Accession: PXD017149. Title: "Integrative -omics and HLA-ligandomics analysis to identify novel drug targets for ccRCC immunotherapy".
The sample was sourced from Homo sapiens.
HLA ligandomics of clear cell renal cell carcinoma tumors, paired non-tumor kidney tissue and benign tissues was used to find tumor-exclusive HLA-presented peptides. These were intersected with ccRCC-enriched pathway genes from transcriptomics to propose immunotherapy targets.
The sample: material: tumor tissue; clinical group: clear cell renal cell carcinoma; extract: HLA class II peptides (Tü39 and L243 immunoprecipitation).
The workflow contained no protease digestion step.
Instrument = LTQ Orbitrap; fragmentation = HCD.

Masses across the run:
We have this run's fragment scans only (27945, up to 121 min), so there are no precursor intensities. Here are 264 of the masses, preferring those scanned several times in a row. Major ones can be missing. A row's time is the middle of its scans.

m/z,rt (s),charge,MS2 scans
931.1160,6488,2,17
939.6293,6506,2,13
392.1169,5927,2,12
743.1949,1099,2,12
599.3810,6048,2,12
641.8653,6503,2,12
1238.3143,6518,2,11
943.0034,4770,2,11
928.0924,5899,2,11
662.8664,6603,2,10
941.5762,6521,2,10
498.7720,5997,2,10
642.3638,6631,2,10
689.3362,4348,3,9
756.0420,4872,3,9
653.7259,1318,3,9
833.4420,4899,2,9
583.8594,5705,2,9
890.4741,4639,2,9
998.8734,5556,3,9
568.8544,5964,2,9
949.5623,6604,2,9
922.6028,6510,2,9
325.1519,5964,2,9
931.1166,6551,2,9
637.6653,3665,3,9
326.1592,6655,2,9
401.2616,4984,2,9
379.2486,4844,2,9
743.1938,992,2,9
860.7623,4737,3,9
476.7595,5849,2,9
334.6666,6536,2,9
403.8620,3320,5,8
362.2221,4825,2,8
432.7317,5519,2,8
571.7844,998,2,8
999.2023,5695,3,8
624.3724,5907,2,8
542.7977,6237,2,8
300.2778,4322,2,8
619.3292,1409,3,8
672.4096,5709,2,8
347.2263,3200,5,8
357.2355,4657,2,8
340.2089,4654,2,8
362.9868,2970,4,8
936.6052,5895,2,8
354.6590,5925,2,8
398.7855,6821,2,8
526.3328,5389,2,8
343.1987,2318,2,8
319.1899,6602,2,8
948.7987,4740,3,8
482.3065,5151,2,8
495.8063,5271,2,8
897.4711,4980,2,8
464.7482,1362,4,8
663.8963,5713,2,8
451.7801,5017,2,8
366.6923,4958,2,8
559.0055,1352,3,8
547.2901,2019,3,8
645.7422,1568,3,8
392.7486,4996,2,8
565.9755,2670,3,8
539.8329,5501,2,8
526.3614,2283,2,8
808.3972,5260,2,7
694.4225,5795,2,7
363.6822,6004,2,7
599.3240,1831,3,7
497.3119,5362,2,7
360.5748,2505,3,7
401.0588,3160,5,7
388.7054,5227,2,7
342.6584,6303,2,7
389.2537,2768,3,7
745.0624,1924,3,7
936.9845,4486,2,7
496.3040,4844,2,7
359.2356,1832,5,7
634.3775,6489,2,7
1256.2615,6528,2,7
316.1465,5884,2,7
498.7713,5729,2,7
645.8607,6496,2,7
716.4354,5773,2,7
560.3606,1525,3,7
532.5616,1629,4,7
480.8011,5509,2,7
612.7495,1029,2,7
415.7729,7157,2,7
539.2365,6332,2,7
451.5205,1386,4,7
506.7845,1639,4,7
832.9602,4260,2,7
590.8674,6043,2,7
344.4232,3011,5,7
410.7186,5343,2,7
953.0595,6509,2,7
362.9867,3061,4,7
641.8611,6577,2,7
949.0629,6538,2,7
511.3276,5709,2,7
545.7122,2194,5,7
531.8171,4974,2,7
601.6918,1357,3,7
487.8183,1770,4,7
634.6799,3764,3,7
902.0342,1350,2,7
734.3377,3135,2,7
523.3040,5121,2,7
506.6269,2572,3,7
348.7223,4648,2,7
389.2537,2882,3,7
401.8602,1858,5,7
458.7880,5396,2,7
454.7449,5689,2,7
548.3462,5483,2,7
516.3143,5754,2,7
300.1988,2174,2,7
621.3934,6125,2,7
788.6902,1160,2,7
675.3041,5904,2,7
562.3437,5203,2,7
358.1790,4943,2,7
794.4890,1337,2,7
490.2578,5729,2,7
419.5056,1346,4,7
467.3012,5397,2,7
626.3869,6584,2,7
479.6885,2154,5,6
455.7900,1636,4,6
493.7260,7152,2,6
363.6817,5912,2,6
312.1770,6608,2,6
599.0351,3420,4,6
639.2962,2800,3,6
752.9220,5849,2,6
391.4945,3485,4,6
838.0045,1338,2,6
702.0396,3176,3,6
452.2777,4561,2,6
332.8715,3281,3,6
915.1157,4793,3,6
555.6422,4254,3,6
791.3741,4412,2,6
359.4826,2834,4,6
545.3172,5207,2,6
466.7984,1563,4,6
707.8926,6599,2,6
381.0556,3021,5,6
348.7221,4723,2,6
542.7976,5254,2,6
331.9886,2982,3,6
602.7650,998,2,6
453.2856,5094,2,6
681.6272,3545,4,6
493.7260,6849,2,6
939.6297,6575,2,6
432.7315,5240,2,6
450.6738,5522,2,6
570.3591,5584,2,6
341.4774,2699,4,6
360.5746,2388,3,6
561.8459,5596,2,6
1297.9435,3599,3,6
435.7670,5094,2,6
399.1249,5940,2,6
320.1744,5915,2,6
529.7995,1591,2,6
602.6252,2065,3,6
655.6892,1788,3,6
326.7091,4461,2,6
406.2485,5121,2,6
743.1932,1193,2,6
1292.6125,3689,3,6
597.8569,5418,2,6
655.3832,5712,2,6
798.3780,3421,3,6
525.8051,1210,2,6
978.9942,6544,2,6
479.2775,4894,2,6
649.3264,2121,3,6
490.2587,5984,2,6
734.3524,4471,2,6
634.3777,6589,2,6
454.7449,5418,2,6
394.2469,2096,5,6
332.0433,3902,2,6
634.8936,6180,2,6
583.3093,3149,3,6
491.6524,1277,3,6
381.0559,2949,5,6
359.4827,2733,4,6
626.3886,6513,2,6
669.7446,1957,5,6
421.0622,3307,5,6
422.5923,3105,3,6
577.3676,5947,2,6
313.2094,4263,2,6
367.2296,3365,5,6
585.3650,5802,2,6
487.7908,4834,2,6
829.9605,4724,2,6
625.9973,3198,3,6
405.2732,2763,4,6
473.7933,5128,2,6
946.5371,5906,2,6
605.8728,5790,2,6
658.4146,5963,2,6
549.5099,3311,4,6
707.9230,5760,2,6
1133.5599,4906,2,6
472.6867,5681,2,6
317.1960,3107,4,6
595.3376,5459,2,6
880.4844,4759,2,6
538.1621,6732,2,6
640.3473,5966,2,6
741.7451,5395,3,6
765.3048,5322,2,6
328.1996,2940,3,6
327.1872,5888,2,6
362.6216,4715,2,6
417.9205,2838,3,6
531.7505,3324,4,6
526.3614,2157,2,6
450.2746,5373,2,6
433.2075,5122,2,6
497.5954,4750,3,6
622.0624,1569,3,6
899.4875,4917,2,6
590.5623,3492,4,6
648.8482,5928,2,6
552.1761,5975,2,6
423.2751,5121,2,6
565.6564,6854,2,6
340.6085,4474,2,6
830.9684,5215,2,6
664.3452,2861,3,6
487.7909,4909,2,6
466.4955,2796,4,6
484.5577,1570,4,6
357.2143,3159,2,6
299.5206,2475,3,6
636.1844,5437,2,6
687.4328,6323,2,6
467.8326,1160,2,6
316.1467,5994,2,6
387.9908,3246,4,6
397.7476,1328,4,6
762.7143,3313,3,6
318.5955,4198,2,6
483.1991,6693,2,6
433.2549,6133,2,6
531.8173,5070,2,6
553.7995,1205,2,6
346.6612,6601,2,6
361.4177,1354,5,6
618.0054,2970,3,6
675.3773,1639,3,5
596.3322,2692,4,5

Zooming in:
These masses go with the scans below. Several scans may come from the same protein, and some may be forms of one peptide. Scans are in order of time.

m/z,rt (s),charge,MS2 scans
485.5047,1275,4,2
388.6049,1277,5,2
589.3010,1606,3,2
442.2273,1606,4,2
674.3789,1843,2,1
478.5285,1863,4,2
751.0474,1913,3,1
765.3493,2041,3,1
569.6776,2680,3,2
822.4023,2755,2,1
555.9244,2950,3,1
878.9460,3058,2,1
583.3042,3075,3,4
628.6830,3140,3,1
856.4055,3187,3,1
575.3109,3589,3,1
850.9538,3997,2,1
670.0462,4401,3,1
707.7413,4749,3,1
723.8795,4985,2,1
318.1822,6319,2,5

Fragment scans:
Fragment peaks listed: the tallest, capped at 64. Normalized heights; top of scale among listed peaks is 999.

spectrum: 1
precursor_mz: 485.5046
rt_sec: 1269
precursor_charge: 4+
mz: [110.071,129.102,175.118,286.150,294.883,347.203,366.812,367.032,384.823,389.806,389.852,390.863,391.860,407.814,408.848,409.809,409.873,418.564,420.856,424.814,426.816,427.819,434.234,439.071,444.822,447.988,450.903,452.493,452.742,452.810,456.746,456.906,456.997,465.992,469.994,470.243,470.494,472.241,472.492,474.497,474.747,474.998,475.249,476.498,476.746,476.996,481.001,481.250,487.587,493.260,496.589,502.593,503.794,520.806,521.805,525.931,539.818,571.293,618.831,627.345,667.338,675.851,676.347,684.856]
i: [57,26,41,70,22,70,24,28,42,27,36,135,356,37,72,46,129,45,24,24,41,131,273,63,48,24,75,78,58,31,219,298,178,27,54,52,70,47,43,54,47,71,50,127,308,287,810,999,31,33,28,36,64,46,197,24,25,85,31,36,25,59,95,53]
Annotated peaks: 110.07 [imm H]; 175.12 [y1]; 286.15 [y5++]; 347.20 [y3]; 418.56 [b11+++]; 434.23 [y4]; 456.75 [y16++++]; 456.91 [b12+++]; 457.00 [y16++++ isotope]; 481.00 [parent-H2O++++]; 481.25 [parent-NH3++++]; 502.59 [b13+++]; 571.29 [y5]; 618.83 [b11-NH3++]; 627.35 [b11++]; 675.85 [b12-H2O++]; 676.35 [b12-NH3++]; 684.86 [b12++]
Candidate sequences:
  DGRRTLRVQGNDHSATR: 0.90

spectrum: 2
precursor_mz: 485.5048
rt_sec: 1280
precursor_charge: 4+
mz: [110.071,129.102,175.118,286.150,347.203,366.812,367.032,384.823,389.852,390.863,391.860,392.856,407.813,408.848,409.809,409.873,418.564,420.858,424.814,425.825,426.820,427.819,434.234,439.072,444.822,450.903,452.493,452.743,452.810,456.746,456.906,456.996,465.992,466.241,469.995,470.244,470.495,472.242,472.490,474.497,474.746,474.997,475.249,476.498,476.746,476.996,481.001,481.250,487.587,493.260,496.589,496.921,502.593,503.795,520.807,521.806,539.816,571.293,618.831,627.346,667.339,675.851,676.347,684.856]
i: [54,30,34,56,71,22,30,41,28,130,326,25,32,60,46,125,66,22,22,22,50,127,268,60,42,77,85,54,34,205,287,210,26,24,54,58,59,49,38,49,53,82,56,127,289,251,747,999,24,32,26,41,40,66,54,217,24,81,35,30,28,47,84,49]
Same precursor as scan 1 and at about the same time. Shared peaks include that scan's b12+++, b13+++, y1, y3, y4, y5, y5++ and y16++++.
Annotated peaks: 110.07 [imm H]; 175.12 [y1]; 286.15 [y5++]; 347.20 [y3]; 418.56 [b11+++]; 434.23 [y4]; 456.75 [y16++++]; 456.91 [b12+++]; 457.00 [y16++++ isotope]; 481.00 [parent-H2O++++]; 481.25 [parent-NH3++++]; 502.59 [b13+++]; 571.29 [y5]; 618.83 [b11-NH3++]; 627.35 [b11++]; 675.85 [b12-H2O++]; 676.35 [b12-NH3++]; 684.86 [b12++]
Candidate sequences:
  DGRRTLRVQGNDHSATR: 0.90

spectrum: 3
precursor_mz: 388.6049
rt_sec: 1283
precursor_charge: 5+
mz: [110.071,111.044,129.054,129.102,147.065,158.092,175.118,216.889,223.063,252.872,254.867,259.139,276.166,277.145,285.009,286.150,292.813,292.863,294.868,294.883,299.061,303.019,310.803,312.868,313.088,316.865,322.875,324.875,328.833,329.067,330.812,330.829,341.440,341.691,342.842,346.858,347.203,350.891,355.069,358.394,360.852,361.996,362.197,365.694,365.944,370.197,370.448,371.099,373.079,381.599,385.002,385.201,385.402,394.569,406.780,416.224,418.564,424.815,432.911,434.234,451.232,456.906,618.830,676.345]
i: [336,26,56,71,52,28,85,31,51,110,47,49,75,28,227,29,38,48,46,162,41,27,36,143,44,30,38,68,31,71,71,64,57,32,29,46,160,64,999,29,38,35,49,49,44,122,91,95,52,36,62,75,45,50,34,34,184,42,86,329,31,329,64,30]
The same neutral mass as scan 1, at another charge and at about the same time. Shared peaks include scan 1's b11+++, b12+++, y1, y3, y4 and y5++.
Annotated peaks: 110.07 [imm H]; 158.09 [y1-NH3]; 175.12 [y1]; 259.14 [y2-NH3]; 276.17 [y2]; 277.15 [y5-H2O++]; 286.15 [y5++]; 347.20 [y3]; 385.00 [parent-H2O^5]; 385.20 [parent-NH3^5]; 385.40 [parent-NH3^5 isotope]; 416.22 [y4-H2O]; 418.56 [b11+++]; 434.23 [y4]; 456.91 [b12+++]; 618.83 [b11-NH3++]; 676.35 [b12-NH3++]
Candidate sequences:
  DGRRTLRVQGNDHSATR: 0.90

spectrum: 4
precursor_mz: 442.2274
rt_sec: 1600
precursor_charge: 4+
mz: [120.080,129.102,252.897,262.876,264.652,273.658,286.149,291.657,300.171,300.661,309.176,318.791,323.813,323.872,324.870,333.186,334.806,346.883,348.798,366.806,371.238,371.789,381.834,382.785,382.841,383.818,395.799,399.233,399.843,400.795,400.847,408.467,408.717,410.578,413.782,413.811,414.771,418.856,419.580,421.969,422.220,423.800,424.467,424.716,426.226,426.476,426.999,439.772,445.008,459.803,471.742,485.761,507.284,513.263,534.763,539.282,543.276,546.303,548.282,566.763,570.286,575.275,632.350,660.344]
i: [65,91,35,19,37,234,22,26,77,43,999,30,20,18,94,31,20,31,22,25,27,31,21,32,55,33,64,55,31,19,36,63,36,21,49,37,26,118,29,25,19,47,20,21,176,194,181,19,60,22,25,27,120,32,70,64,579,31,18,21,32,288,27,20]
Annotated peaks: 120.08 [imm F]; 264.65 [b4-H2O++]; 273.66 [b4++]; 286.15 [b2]; 300.17 [y5-H2O++]; 300.66 [y5-NH3++]; 309.18 [y5++]; 333.19 [y3]; 371.24 [a3]; 399.23 [b3]; 426.23 [parent-CH4SO++++]; 426.48 [parent-CH4SO++++ isotope]; 471.74 [y8-NH3++]; 546.30 [b4]; 566.76 [b9-NH3++]; 575.28 [b9++]; 632.35 [a5]; 660.34 [b5]
Candidate sequences:
  REIFNM(+15.99)ARDQRSRA: 0.90

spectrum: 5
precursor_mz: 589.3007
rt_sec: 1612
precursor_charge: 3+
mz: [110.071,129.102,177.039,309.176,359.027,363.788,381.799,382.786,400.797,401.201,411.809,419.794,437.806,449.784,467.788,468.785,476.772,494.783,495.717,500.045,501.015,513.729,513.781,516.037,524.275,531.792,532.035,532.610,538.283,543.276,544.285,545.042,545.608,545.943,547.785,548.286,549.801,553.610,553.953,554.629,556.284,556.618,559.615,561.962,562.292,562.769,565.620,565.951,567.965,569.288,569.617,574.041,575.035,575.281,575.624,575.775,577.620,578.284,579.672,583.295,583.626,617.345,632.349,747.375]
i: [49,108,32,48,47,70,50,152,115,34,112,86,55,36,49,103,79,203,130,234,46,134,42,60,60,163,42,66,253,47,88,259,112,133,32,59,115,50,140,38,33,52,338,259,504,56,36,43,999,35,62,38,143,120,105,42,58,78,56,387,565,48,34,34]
Annotated peaks: 309.18 [y5++]; 567.97 [parent-CH4SO+++]; 575.28 [b9++]; 583.30 [parent-H2O+++]; 583.63 [parent-NH3+++]; 617.35 [y5]
Candidate sequences:
  REIFNM(+15.99)ARDQRSRA: 0.60

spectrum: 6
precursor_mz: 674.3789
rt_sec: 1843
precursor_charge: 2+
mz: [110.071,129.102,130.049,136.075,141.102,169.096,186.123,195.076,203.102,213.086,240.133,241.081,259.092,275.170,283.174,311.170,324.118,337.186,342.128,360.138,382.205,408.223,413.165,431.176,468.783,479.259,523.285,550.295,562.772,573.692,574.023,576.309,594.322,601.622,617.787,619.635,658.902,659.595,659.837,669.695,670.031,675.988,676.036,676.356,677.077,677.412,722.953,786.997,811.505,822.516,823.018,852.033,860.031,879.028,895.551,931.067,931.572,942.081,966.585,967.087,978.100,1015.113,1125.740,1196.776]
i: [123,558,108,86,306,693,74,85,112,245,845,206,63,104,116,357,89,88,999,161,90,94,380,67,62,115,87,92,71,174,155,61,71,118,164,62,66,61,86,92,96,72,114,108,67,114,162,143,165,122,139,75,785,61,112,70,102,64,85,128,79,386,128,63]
Annotated peaks: no assignments
Candidate sequences: no confident match

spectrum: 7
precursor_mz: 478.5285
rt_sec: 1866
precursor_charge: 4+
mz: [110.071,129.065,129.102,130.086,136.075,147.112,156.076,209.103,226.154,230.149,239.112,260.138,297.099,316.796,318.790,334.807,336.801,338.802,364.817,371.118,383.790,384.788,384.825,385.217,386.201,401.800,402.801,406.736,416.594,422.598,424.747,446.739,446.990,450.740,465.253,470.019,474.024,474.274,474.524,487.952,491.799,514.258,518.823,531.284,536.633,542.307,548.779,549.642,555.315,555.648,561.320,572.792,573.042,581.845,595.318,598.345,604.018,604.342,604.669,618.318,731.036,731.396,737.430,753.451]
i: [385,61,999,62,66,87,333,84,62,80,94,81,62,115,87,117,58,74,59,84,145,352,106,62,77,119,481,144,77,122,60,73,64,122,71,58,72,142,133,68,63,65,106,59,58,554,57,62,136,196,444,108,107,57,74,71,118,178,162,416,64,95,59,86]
Annotated peaks: 110.07 [imm H]; 129.10 [y1-H2O]; 130.09 [y1-NH3]; 147.11 [y1]; 230.15 [b2]; 385.22 [y3-H2O]; 386.20 [y3-NH3]; 465.25 [y8++]; 474.02 [parent-H2O++++]; 474.27 [parent-NH3++++]; 474.52 [parent-NH3++++ isotope]; 491.80 [b8++]; 514.26 [y4-NH3]; 531.28 [y4]; 561.32 [y14+++]; 581.85 [b10-H2O++]; 604.02 [y15+++]; 618.32 [y5]; 731.40 [y6]; 737.43 [y12++]
Candidate sequences:
  TKAHIRFKPTLSQQQK: 0.99

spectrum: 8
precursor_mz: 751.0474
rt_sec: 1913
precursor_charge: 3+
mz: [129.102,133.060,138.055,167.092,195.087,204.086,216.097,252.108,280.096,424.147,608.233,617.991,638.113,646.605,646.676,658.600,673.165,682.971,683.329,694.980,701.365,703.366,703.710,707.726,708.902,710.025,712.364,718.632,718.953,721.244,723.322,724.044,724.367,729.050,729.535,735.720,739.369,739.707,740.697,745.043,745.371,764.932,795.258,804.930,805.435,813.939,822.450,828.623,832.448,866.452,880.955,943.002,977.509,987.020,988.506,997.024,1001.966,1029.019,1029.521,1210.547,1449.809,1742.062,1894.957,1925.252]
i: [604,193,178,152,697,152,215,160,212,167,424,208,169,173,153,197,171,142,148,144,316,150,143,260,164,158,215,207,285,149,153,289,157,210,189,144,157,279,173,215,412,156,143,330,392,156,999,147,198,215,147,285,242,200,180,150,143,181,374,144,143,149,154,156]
Annotated peaks: 133.06 [y1]; 167.09 [a2]; 195.09 [b2]; 216.10 [y2-CH4SO]; 252.11 [b3]; 280.10 [y2]; 424.15 [y4]; 608.23 [y6]; 745.04 [parent-H2O+++]; 745.37 [parent-NH3+++]; 764.93 [b14++]; 813.94 [b15-NH3++]; 822.45 [b15++]; 943.00 [b18++]; 977.51 [b19-H2O++]; 997.02 [y19-CH4SO++]; 1029.02 [y19++]; 1029.52 [y19++ isotope]
Candidate sequences:
  GHGPGEQQKRKIVLDPSGSM(+15.99)N: 0.90

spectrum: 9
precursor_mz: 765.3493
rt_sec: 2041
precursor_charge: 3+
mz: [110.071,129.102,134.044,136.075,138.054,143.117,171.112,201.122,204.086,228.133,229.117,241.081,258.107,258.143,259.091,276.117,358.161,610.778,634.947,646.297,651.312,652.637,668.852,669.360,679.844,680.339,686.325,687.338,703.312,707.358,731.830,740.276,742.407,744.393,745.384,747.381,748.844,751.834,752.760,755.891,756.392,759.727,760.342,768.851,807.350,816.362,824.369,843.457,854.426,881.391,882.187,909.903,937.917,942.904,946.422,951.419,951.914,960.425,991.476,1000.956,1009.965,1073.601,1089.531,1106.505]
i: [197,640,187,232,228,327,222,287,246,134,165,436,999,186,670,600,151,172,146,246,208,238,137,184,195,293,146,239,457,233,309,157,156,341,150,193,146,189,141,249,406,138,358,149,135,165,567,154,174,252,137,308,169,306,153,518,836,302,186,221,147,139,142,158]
Annotated peaks: 110.07 [imm H]; 201.12 [internal TV]; 228.13 [internal VQ]; 258.11 [y2-H2O]; 258.14 [internal GTV]; 259.09 [y2-NH3]; 276.12 [y2]; 358.16 [y3-NH3]; 610.78 [b12++]; 646.30 [b13++]; 703.31 [b14++]; 707.36 [b8]; 731.83 [b15++]; 751.83 [b16-NH3++]; 760.34 [b16++]; 824.37 [b17++]; 854.43 [b9]; 881.39 [b18++]; 909.90 [b19++]; 951.42 [b20-H2O++]; 951.91 [b20-NH3++]; 960.43 [b20++]; 991.48 [b10]; 1000.96 [b21-H2O++]; 1009.97 [b21++]; 1106.51 [b11]
Candidate sequences:
  GRGGPPGQFHDNANGGQNGTVQE: 0.99

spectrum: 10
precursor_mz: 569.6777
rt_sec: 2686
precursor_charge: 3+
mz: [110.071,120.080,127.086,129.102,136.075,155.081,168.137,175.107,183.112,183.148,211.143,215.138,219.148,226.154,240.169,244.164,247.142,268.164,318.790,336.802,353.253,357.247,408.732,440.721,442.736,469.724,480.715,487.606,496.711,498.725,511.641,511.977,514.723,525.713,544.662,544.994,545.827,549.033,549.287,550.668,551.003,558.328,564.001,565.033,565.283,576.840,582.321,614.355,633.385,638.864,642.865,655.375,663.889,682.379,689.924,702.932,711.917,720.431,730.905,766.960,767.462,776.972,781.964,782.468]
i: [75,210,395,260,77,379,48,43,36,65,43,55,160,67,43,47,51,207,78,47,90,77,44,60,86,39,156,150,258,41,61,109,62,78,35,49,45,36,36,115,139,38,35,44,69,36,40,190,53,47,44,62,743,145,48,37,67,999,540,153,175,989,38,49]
Annotated peaks: 110.07 [imm H]; 120.08 [imm F]; 127.09 [a2]; 155.08 [b2]; 175.11 [y2]; 183.15 [internal PL-CO]; 211.14 [internal PL]; 240.17 [a3]; 268.16 [b3]; 545.83 [y9++]; 550.67 [y14+++]; 551.00 [y14+++ isotope]; 564.00 [parent-NH3+++]; 614.36 [y10++]; 655.38 [y11-NH3++]; 663.89 [y11++]; 702.93 [b12++]; 711.92 [y12-NH3++]; 720.43 [y12++]; 766.96 [b13++]; 767.46 [b13++ isotope]; 776.97 [y13++]
Candidate sequences:
  GPLIVHKRSRFIQVG: 0.99

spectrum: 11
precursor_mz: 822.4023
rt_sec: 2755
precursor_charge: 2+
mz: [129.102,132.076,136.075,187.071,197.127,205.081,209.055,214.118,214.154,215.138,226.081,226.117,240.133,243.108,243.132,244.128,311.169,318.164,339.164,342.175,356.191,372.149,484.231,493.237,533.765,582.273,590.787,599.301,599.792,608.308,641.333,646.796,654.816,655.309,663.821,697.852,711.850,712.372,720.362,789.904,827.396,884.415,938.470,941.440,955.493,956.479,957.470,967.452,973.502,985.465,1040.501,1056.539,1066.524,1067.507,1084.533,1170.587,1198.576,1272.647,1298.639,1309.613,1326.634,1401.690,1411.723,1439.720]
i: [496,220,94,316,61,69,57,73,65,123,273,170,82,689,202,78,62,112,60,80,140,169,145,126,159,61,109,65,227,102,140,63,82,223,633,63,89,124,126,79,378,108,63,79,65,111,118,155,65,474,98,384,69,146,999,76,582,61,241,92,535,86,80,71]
Annotated peaks: 187.07 [y2-H2O]; 205.08 [y2]; 214.12 [internal VN]; 215.14 [internal EL-CO]; 226.08 [b2-NH3]; 243.11 [b2]; 243.13 [internal EL]; 318.16 [y3]; 342.18 [internal VNQ]; 356.19 [internal NQI]; 372.15 [b3]; 484.23 [b9-H2O++]; 493.24 [b9++]; 533.77 [b10-H2O++]; 590.79 [b11-H2O++]; 599.79 [b11++]; 641.33 [b5]; 654.82 [b12-H2O++]; 655.31 [b12-NH3++]; 663.82 [b12++]; 711.85 [b13-NH3++]; 712.37 [b6]; 720.36 [b13++]; 827.40 [b7]; 884.42 [b8]; 957.47 [a9]; 967.45 [b9-H2O]; 985.47 [b9]; 1056.54 [a10]; 1066.52 [b10-H2O]; 1067.51 [b10-NH3]; 1084.53 [b10]; 1170.59 [a11]; 1198.58 [b11]; 1272.65 [y12]; 1298.64 [a12]; 1309.61 [b12-NH3]; 1326.63 [b12]; 1401.69 [y13]; 1411.72 [a13]; 1439.72 [b13]
Candidate sequences:
  NQELRADGTVNQIEG: 0.99

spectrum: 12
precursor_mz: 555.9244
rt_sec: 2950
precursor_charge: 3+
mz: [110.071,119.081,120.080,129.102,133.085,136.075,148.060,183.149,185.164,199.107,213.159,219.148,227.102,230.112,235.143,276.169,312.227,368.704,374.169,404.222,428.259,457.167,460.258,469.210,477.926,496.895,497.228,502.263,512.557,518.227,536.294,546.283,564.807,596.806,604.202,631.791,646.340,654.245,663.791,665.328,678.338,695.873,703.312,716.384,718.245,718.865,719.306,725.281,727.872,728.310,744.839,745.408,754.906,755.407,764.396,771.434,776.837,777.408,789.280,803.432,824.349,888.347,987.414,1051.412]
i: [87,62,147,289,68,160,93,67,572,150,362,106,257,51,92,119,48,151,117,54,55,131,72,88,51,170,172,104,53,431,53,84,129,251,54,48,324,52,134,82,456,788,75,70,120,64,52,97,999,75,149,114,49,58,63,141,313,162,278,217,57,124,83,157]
Annotated peaks: 110.07 [imm H]; 120.08 [imm F]; 136.08 [imm Y]; 148.06 [y1]; 183.15 [a2]; 374.17 [internal PEF]; 457.17 [y4]; 502.26 [internal PEFK]; 518.23 [y13+++]; 604.20 [y5]; 631.79 [y11-CH4SO++]; 654.25 [y6-CH4SO]; 663.79 [y11++]; 665.33 [internal PEFKY]; 718.25 [y6]; 719.31 [y12-H2O++]; 725.28 [y7-CH4SO]; 728.31 [y12++]; 744.84 [y13-CH4SO++]; 764.40 [internal PEFKYV]; 776.84 [y13++]; 789.28 [y7]; 824.35 [y8-CH4SO]; 888.35 [y8]; 987.41 [y9-CH4SO]; 1051.41 [y9]
Candidate sequences:
  IPEFKYVANM(+15.99)HGDE: 0.99

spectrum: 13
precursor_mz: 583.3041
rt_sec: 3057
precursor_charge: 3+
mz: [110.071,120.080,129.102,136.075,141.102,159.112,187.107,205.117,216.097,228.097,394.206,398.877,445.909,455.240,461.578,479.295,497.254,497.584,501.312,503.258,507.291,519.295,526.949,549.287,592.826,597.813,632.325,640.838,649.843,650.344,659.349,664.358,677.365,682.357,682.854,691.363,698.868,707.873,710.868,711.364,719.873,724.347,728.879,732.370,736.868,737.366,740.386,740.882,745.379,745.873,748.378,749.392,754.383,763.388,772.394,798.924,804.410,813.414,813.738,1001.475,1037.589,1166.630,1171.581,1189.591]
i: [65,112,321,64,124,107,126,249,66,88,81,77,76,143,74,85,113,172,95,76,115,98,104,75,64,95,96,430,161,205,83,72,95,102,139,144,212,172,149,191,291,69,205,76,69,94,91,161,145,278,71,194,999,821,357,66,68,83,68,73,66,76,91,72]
Annotated peaks: no assignments
Candidate sequences: no confident match

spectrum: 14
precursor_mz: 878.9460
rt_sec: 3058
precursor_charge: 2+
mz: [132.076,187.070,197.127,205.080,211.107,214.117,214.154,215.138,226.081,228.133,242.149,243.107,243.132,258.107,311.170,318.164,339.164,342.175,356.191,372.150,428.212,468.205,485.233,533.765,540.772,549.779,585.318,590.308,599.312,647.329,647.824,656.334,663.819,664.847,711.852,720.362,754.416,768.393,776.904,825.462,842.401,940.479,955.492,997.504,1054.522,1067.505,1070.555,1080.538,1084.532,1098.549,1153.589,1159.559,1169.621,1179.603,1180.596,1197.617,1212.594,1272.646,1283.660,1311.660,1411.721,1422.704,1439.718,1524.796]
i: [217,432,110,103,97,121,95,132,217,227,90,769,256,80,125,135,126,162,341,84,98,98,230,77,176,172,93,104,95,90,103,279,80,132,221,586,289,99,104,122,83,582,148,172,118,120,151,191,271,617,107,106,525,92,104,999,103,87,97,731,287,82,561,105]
Against scan 11, this peptide measures about 113.09 Da heavier. Shared peaks include that scan's y2, y3 and y12. Shifted by that mass: scan 11's b2 to 356.19 (b3 here), b3 to 485.23 (b4 here), b5 to 754.42 (b6 here), b7 to 940.48 (b8 here), b8 to 997.50 (b9 here).
Annotated peaks: 187.07 [y2-H2O]; 205.08 [y2]; 211.11 [b2-NH3]; 214.12 [internal VN]; 214.15 [internal QI-CO]; 215.14 [internal EL-CO]; 228.13 [b2]; 242.15 [internal QI]; 243.11 [internal NQ]; 243.13 [internal EL]; 258.11 [internal QE]; 318.16 [y3]; 339.16 [b3-NH3]; 342.18 [internal VNQ]; 356.19 [b3]; 372.15 [internal NQE]; 428.21 [y4-H2O]; 468.21 [b4-NH3]; 485.23 [b4]; 540.77 [b10-H2O++]; 549.78 [b10++]; 590.31 [b11-H2O++]; 599.31 [b11++]; 647.33 [b12-H2O++]; 647.82 [b12-NH3++]; 656.33 [b12++]; 711.85 [b13-NH3++]; 720.36 [b13++]; 754.42 [b6]; 768.39 [b14-NH3++]; 776.90 [b14++]; 940.48 [b8]; 997.50 [b9]; 1070.56 [a10]; 1080.54 [b10-H2O]; 1098.55 [b10]; 1159.56 [y11]; 1169.62 [a11]; 1179.60 [b11-H2O]; 1180.60 [b11-NH3]; 1197.62 [b11]; 1272.65 [y12]; 1283.66 [a12]; 1311.66 [b12]; 1411.72 [a13]; 1439.72 [b13]
Candidate sequences:
  LNQELRADGTVNQIEG: 0.99

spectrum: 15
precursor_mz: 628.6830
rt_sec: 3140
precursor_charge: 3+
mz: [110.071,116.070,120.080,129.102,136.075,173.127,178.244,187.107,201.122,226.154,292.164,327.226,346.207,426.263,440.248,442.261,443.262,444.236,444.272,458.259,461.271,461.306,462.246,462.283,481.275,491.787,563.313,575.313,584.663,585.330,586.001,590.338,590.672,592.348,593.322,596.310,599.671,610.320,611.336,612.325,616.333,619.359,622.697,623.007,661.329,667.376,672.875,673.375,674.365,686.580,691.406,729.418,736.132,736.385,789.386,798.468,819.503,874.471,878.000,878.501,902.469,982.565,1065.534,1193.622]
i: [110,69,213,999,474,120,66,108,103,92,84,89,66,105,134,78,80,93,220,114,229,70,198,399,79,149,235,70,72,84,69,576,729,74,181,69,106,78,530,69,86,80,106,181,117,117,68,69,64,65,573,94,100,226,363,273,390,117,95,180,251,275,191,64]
Annotated peaks: 120.08 [imm F]; 136.08 [imm Y]; 346.21 [y6++]; 491.79 [y8++]; 563.31 [y5]; 590.34 [y14+++]; 590.67 [y14+++ isotope]; 623.01 [parent-NH3+++]; 661.33 [b5]; 691.41 [y6]; 789.39 [b6]; 819.50 [y7]; 874.47 [a7]; 902.47 [b7]; 982.57 [y8]; 1065.53 [b8]; 1193.62 [b9]
Candidate sequences:
  DFREIQIYKKLRTSS: 0.90

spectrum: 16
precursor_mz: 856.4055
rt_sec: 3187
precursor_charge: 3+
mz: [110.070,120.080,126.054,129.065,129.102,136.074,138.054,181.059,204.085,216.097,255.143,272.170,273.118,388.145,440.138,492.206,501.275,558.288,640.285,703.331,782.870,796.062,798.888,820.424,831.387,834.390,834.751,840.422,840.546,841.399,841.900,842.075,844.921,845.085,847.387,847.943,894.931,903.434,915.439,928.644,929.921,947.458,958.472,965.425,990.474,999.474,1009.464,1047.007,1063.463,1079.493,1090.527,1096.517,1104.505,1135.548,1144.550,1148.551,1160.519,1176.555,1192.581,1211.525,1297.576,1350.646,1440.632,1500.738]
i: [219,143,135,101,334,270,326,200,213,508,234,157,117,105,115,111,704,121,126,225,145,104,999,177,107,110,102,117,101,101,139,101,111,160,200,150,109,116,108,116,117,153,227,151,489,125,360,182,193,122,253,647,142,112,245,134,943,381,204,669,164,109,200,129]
Annotated peaks: 110.07 [imm H]; 216.10 [b2]; 273.12 [b3]; 388.15 [b4]; 640.29 [y11-H2O++]; 782.87 [y14++]; 841.40 [b17-NH3++]; 841.90 [b17-NH3++ isotope]; 894.93 [y16-NH3++]; 903.43 [y16++]; 958.47 [y18-CH4SO++]; 990.47 [y18++]; 999.47 [y9-CH4SO]; 1047.01 [y19++]; 1063.46 [y9]; 1090.53 [y20++]; 1096.52 [y10-CH4SO]; 1144.55 [y22-CH4SO++]; 1160.52 [y10]; 1176.56 [y22++]; 1297.58 [y11]; 1500.74 [y14-CH4SO]
Candidate sequences:
  SQGDSISSQLGPIHPPPRTSM(+15.99)TEE: 0.90
Probably mixed in: DTQFVRFDSDAASPR, charge 2, m/z 856.41; its peaks: 272.17 [y2]; 492.21 [b4]; 501.28 [y5]; 703.33 [y7]; 965.43 [y9]; 1009.46 [b8]; 1211.53 [b10]; 1440.63 [b13]

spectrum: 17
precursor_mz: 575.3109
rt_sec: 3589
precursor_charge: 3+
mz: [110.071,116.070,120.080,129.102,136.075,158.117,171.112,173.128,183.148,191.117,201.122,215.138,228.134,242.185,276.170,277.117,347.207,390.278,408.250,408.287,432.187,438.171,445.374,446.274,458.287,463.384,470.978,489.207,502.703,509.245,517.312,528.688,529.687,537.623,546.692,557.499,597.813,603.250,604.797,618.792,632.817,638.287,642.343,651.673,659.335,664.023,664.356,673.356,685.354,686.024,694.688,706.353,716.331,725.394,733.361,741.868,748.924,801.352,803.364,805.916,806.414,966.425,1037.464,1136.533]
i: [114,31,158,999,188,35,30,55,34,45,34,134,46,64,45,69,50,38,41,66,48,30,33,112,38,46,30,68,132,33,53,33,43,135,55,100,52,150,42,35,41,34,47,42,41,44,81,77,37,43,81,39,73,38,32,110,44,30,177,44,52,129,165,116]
Annotated peaks: 110.07 [imm H]; 120.08 [imm F]; 136.08 [imm Y]; 242.19 [b2]; 277.12 [y2-H2O]; 347.21 [internal KAF]; 432.19 [y3]; 438.17 [internal NGHE]; 446.27 [internal AFKV]; 489.21 [y4]; 603.25 [y5]; 632.82 [y11++]; 706.35 [y12++]; 716.33 [y6]; 733.36 [y13-NH3++]; 741.87 [y13++]; 803.36 [y7]; 805.92 [y14++]; 806.41 [y14++ isotope]; 966.43 [y8]; 1037.46 [y9]; 1136.53 [y10]
Candidate sequences:
  LKAFKVAYSLNGHEF: 0.99

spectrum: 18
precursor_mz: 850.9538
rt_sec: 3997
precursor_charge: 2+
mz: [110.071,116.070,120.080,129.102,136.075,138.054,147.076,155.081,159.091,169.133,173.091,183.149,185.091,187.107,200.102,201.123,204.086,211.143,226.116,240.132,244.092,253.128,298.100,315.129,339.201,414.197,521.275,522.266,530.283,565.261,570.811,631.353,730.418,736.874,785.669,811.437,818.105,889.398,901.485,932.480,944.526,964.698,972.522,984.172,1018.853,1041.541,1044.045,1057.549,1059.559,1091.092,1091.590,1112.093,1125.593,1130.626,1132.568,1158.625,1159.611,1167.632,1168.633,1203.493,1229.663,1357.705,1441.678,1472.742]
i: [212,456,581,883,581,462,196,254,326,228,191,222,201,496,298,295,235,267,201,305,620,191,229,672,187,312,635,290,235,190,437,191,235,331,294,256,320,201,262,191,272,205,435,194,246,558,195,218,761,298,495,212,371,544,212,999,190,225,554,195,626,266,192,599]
Annotated peaks: 116.07 [y1]; 136.08 [imm Y]; 211.14 [y2-H2O]; 315.13 [internal AQD]; 414.20 [internal VAQD]; 521.28 [b10-H2O++]; 530.28 [b10++]; 570.81 [b11-H2O++]; 631.35 [b5]; 730.42 [b6]; 736.87 [b14++]; 901.49 [b8]; 944.53 [a9]; 972.52 [b9]; 1041.54 [b10-H2O]; 1059.56 [b10]; 1130.63 [a11]; 1158.63 [b11]; 1229.66 [b12]; 1357.71 [b13]; 1472.74 [b14]
Candidate sequences:
  TPRIYVGNASVAQDIP: 0.99

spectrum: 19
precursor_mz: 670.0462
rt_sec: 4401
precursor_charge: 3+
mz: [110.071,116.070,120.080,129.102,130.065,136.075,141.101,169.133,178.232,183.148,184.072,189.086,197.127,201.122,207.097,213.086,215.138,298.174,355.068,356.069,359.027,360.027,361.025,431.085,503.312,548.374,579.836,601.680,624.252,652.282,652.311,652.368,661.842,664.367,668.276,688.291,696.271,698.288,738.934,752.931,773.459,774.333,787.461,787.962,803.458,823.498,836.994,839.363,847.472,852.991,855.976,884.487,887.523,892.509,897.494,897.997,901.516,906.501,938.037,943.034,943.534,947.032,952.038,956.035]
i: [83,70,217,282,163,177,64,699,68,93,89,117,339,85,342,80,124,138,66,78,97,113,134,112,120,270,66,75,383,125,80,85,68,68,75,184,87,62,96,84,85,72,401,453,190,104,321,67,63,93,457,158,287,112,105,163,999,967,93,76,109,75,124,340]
Annotated peaks: 120.08 [imm F]; 169.13 [a2]; 189.09 [y2-H2O]; 197.13 [b2]; 201.12 [internal VT]; 207.10 [y2]; 298.17 [b3]; 664.37 [parent-NH3+++]; 787.46 [b14++]; 787.96 [b14++ isotope]; 836.99 [b15++]; 855.98 [y15++]; 892.51 [b16-H2O++]; 897.49 [y16-H2O++]; 898.00 [y16-H2O++ isotope]; 901.52 [b16++]; 906.50 [y16++]; 943.03 [b17-H2O++]; 943.53 [b17-NH3++]; 947.03 [y17-H2O++]; 952.04 [b17++]; 956.04 [y17++]
Candidate sequences:
  PVTPPRLVAPRFLEVETS: 0.90

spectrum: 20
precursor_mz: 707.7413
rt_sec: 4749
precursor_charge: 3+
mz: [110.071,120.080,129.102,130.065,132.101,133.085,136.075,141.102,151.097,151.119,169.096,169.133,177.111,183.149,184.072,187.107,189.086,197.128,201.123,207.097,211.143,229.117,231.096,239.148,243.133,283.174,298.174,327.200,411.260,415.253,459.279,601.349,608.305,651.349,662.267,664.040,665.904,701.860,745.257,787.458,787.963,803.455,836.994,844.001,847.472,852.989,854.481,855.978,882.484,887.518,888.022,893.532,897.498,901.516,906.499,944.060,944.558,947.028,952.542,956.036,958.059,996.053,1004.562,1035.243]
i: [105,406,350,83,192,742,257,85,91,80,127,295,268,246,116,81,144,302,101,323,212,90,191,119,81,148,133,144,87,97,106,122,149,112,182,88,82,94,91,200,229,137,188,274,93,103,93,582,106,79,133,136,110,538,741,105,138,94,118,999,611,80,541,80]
Relative to scan 19, this peptide measures about 113.09 Da heavier. Shared peaks include scan 19's y2, y15++, y16++ and y17++. Moved by the same mass, divided by the ion's charge: that scan's b3 to 411.26 (b4 here), b14++ to 844.00 (b15++ here), b15++ to 893.53 (b16++ here), b16++ to 958.06 (b17++ here).
Annotated peaks: 120.08 [imm F]; 141.10 [internal AP-CO]; 169.10 [internal AP]; 169.13 [internal PV-CO]; 183.15 [a2]; 189.09 [y2-H2O]; 197.13 [internal PV]; 201.12 [internal VT]; 207.10 [y2]; 211.14 [b2]; 229.12 [internal EV]; 231.10 [internal ET]; 243.13 [internal LE]; 298.17 [internal PVT]; 411.26 [b4]; 844.00 [b15++]; 847.47 [y15-NH3++]; 855.98 [y15++]; 893.53 [b16++]; 897.50 [y16-H2O++]; 906.50 [y16++]; 947.03 [y17-H2O++]; 956.04 [y17++]; 958.06 [b17++]; 996.05 [y18-NH3++]; 1004.56 [y18++]
Candidate sequences:
  LPVTPPRLVAPRFLEVETS: 0.90

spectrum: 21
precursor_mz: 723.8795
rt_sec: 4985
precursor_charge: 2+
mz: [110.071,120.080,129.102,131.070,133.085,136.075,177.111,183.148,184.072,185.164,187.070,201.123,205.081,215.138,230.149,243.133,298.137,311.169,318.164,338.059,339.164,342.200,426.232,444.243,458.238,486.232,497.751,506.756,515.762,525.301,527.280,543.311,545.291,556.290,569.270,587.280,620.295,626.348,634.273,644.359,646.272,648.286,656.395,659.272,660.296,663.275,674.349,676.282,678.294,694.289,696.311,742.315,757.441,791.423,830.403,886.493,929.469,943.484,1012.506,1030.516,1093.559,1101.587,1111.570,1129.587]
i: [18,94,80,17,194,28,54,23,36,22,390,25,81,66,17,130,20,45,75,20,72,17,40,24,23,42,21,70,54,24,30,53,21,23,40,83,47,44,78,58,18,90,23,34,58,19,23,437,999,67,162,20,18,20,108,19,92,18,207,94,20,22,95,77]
Annotated peaks: 120.08 [imm F]; 187.07 [y2-H2O]; 205.08 [y2]; 311.17 [a3]; 318.16 [y3]; 339.16 [b3]; 342.20 [internal VIE]; 444.24 [internal TKDV]; 458.24 [a4]; 486.23 [b4]; 506.76 [b9-H2O++]; 515.76 [b9++]; 556.29 [b10-H2O++]; 569.27 [b5-H2O]; 587.28 [b5]; 830.40 [b7]; 929.47 [b8]; 1012.51 [b9-H2O]; 1030.52 [b9]; 1101.59 [a10]; 1111.57 [b10-H2O]; 1129.59 [b10]
Candidate sequences:
  (-17.03)-QNLFTKDVTVIEG: 0.99

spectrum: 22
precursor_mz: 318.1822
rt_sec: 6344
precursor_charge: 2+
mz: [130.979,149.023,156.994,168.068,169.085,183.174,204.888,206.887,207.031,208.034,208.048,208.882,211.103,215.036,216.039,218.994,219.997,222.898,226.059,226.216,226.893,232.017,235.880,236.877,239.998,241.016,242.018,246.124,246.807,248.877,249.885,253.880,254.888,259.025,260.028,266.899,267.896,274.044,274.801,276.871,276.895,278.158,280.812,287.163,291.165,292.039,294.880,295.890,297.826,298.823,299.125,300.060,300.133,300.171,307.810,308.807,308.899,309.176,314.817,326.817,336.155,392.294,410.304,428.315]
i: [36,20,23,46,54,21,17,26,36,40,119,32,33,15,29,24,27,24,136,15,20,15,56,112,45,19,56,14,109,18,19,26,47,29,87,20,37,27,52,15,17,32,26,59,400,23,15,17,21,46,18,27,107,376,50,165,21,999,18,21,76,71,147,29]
Annotated peaks: no assignments
Candidate sequences: no reliable match

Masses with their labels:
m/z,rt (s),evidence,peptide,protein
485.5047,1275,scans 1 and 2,DGRRTLRVQGNDHSATR,ITIH4
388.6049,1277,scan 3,DGRRTLRVQGNDHSATR,ITIH4
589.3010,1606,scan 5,REIFNM(+15.99)ARDQRSRA (uncertain),"APOB, if the peptide is right"
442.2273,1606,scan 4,REIFNM(+15.99)ARDQRSRA,APOB
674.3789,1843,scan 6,unassigned,-
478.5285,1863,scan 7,TKAHIRFKPTLSQQQK,ITIH4
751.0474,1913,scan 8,GHGPGEQQKRKIVLDPSGSM(+15.99)N,CFB
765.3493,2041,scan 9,GRGGPPGQFHDNANGGQNGTVQE,KHSRP
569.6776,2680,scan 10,GPLIVHKRSRFIQVG,CFB
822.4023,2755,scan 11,NQELRADGTVNQIEG,APOD
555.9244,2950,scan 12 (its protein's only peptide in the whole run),IPEFKYVANM(+15.99)HGDE,CPM (rests on one peptide)
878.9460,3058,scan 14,LNQELRADGTVNQIEG,APOD
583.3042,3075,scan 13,unassigned,-
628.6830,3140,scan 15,DFREIQIYKKLRTSS,APOB
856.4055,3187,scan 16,SQGDSISSQLGPIHPPPRTSM(+15.99)TEE,KHSRP
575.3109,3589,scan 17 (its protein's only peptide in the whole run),LKAFKVAYSLNGHEF,MFGE8 (rests on one peptide)
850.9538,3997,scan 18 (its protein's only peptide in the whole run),TPRIYVGNASVAQDIP,DUSP3 (rests on one peptide)
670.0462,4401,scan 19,PVTPPRLVAPRFLEVETS,ICAM3
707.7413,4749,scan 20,LPVTPPRLVAPRFLEVETS,ICAM3
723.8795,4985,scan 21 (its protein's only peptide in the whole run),(-17.03)-QNLFTKDVTVIEG,CADM1 (rests on one peptide)
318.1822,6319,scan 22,unassigned,-

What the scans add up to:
- Scans 1, 2, 3 and 7: 2 peptides of Inter-alpha-trypsin inhibitor heavy chain H4 (ITIH4, Q14624). These scans cover residues 209-224 and 892-908 of its 930 residues.
- Scans 4 and 15: 2 peptides of Apolipoprotein B-100 (APOB, P04114). These scans cover residues 427-440 and 3764-3778 of its 4563 residues. Scan 5 may belong here too.
- Scans 8 and 10: 2 peptides of Complement factor B (CFB, P00751). These scans cover residues 250-270 and 701-715 of its 764 residues.
- Scans 9 and 16: 2 peptides of Far upstream element-binding protein 2 (KHSRP, Q92945). These scans cover residues 125-148 and 215-237 of its 711 residues.
- Scans 11 and 14: 2 peptides of Apolipoprotein D (APOD, P05090). These scans cover residues 77-92 of its 189 residues.
- Scans 19 and 20: 2 peptides of Intercellular adhesion molecule 3 (ICAM3, P32942). These scans cover residues 218-236 of its 547 residues.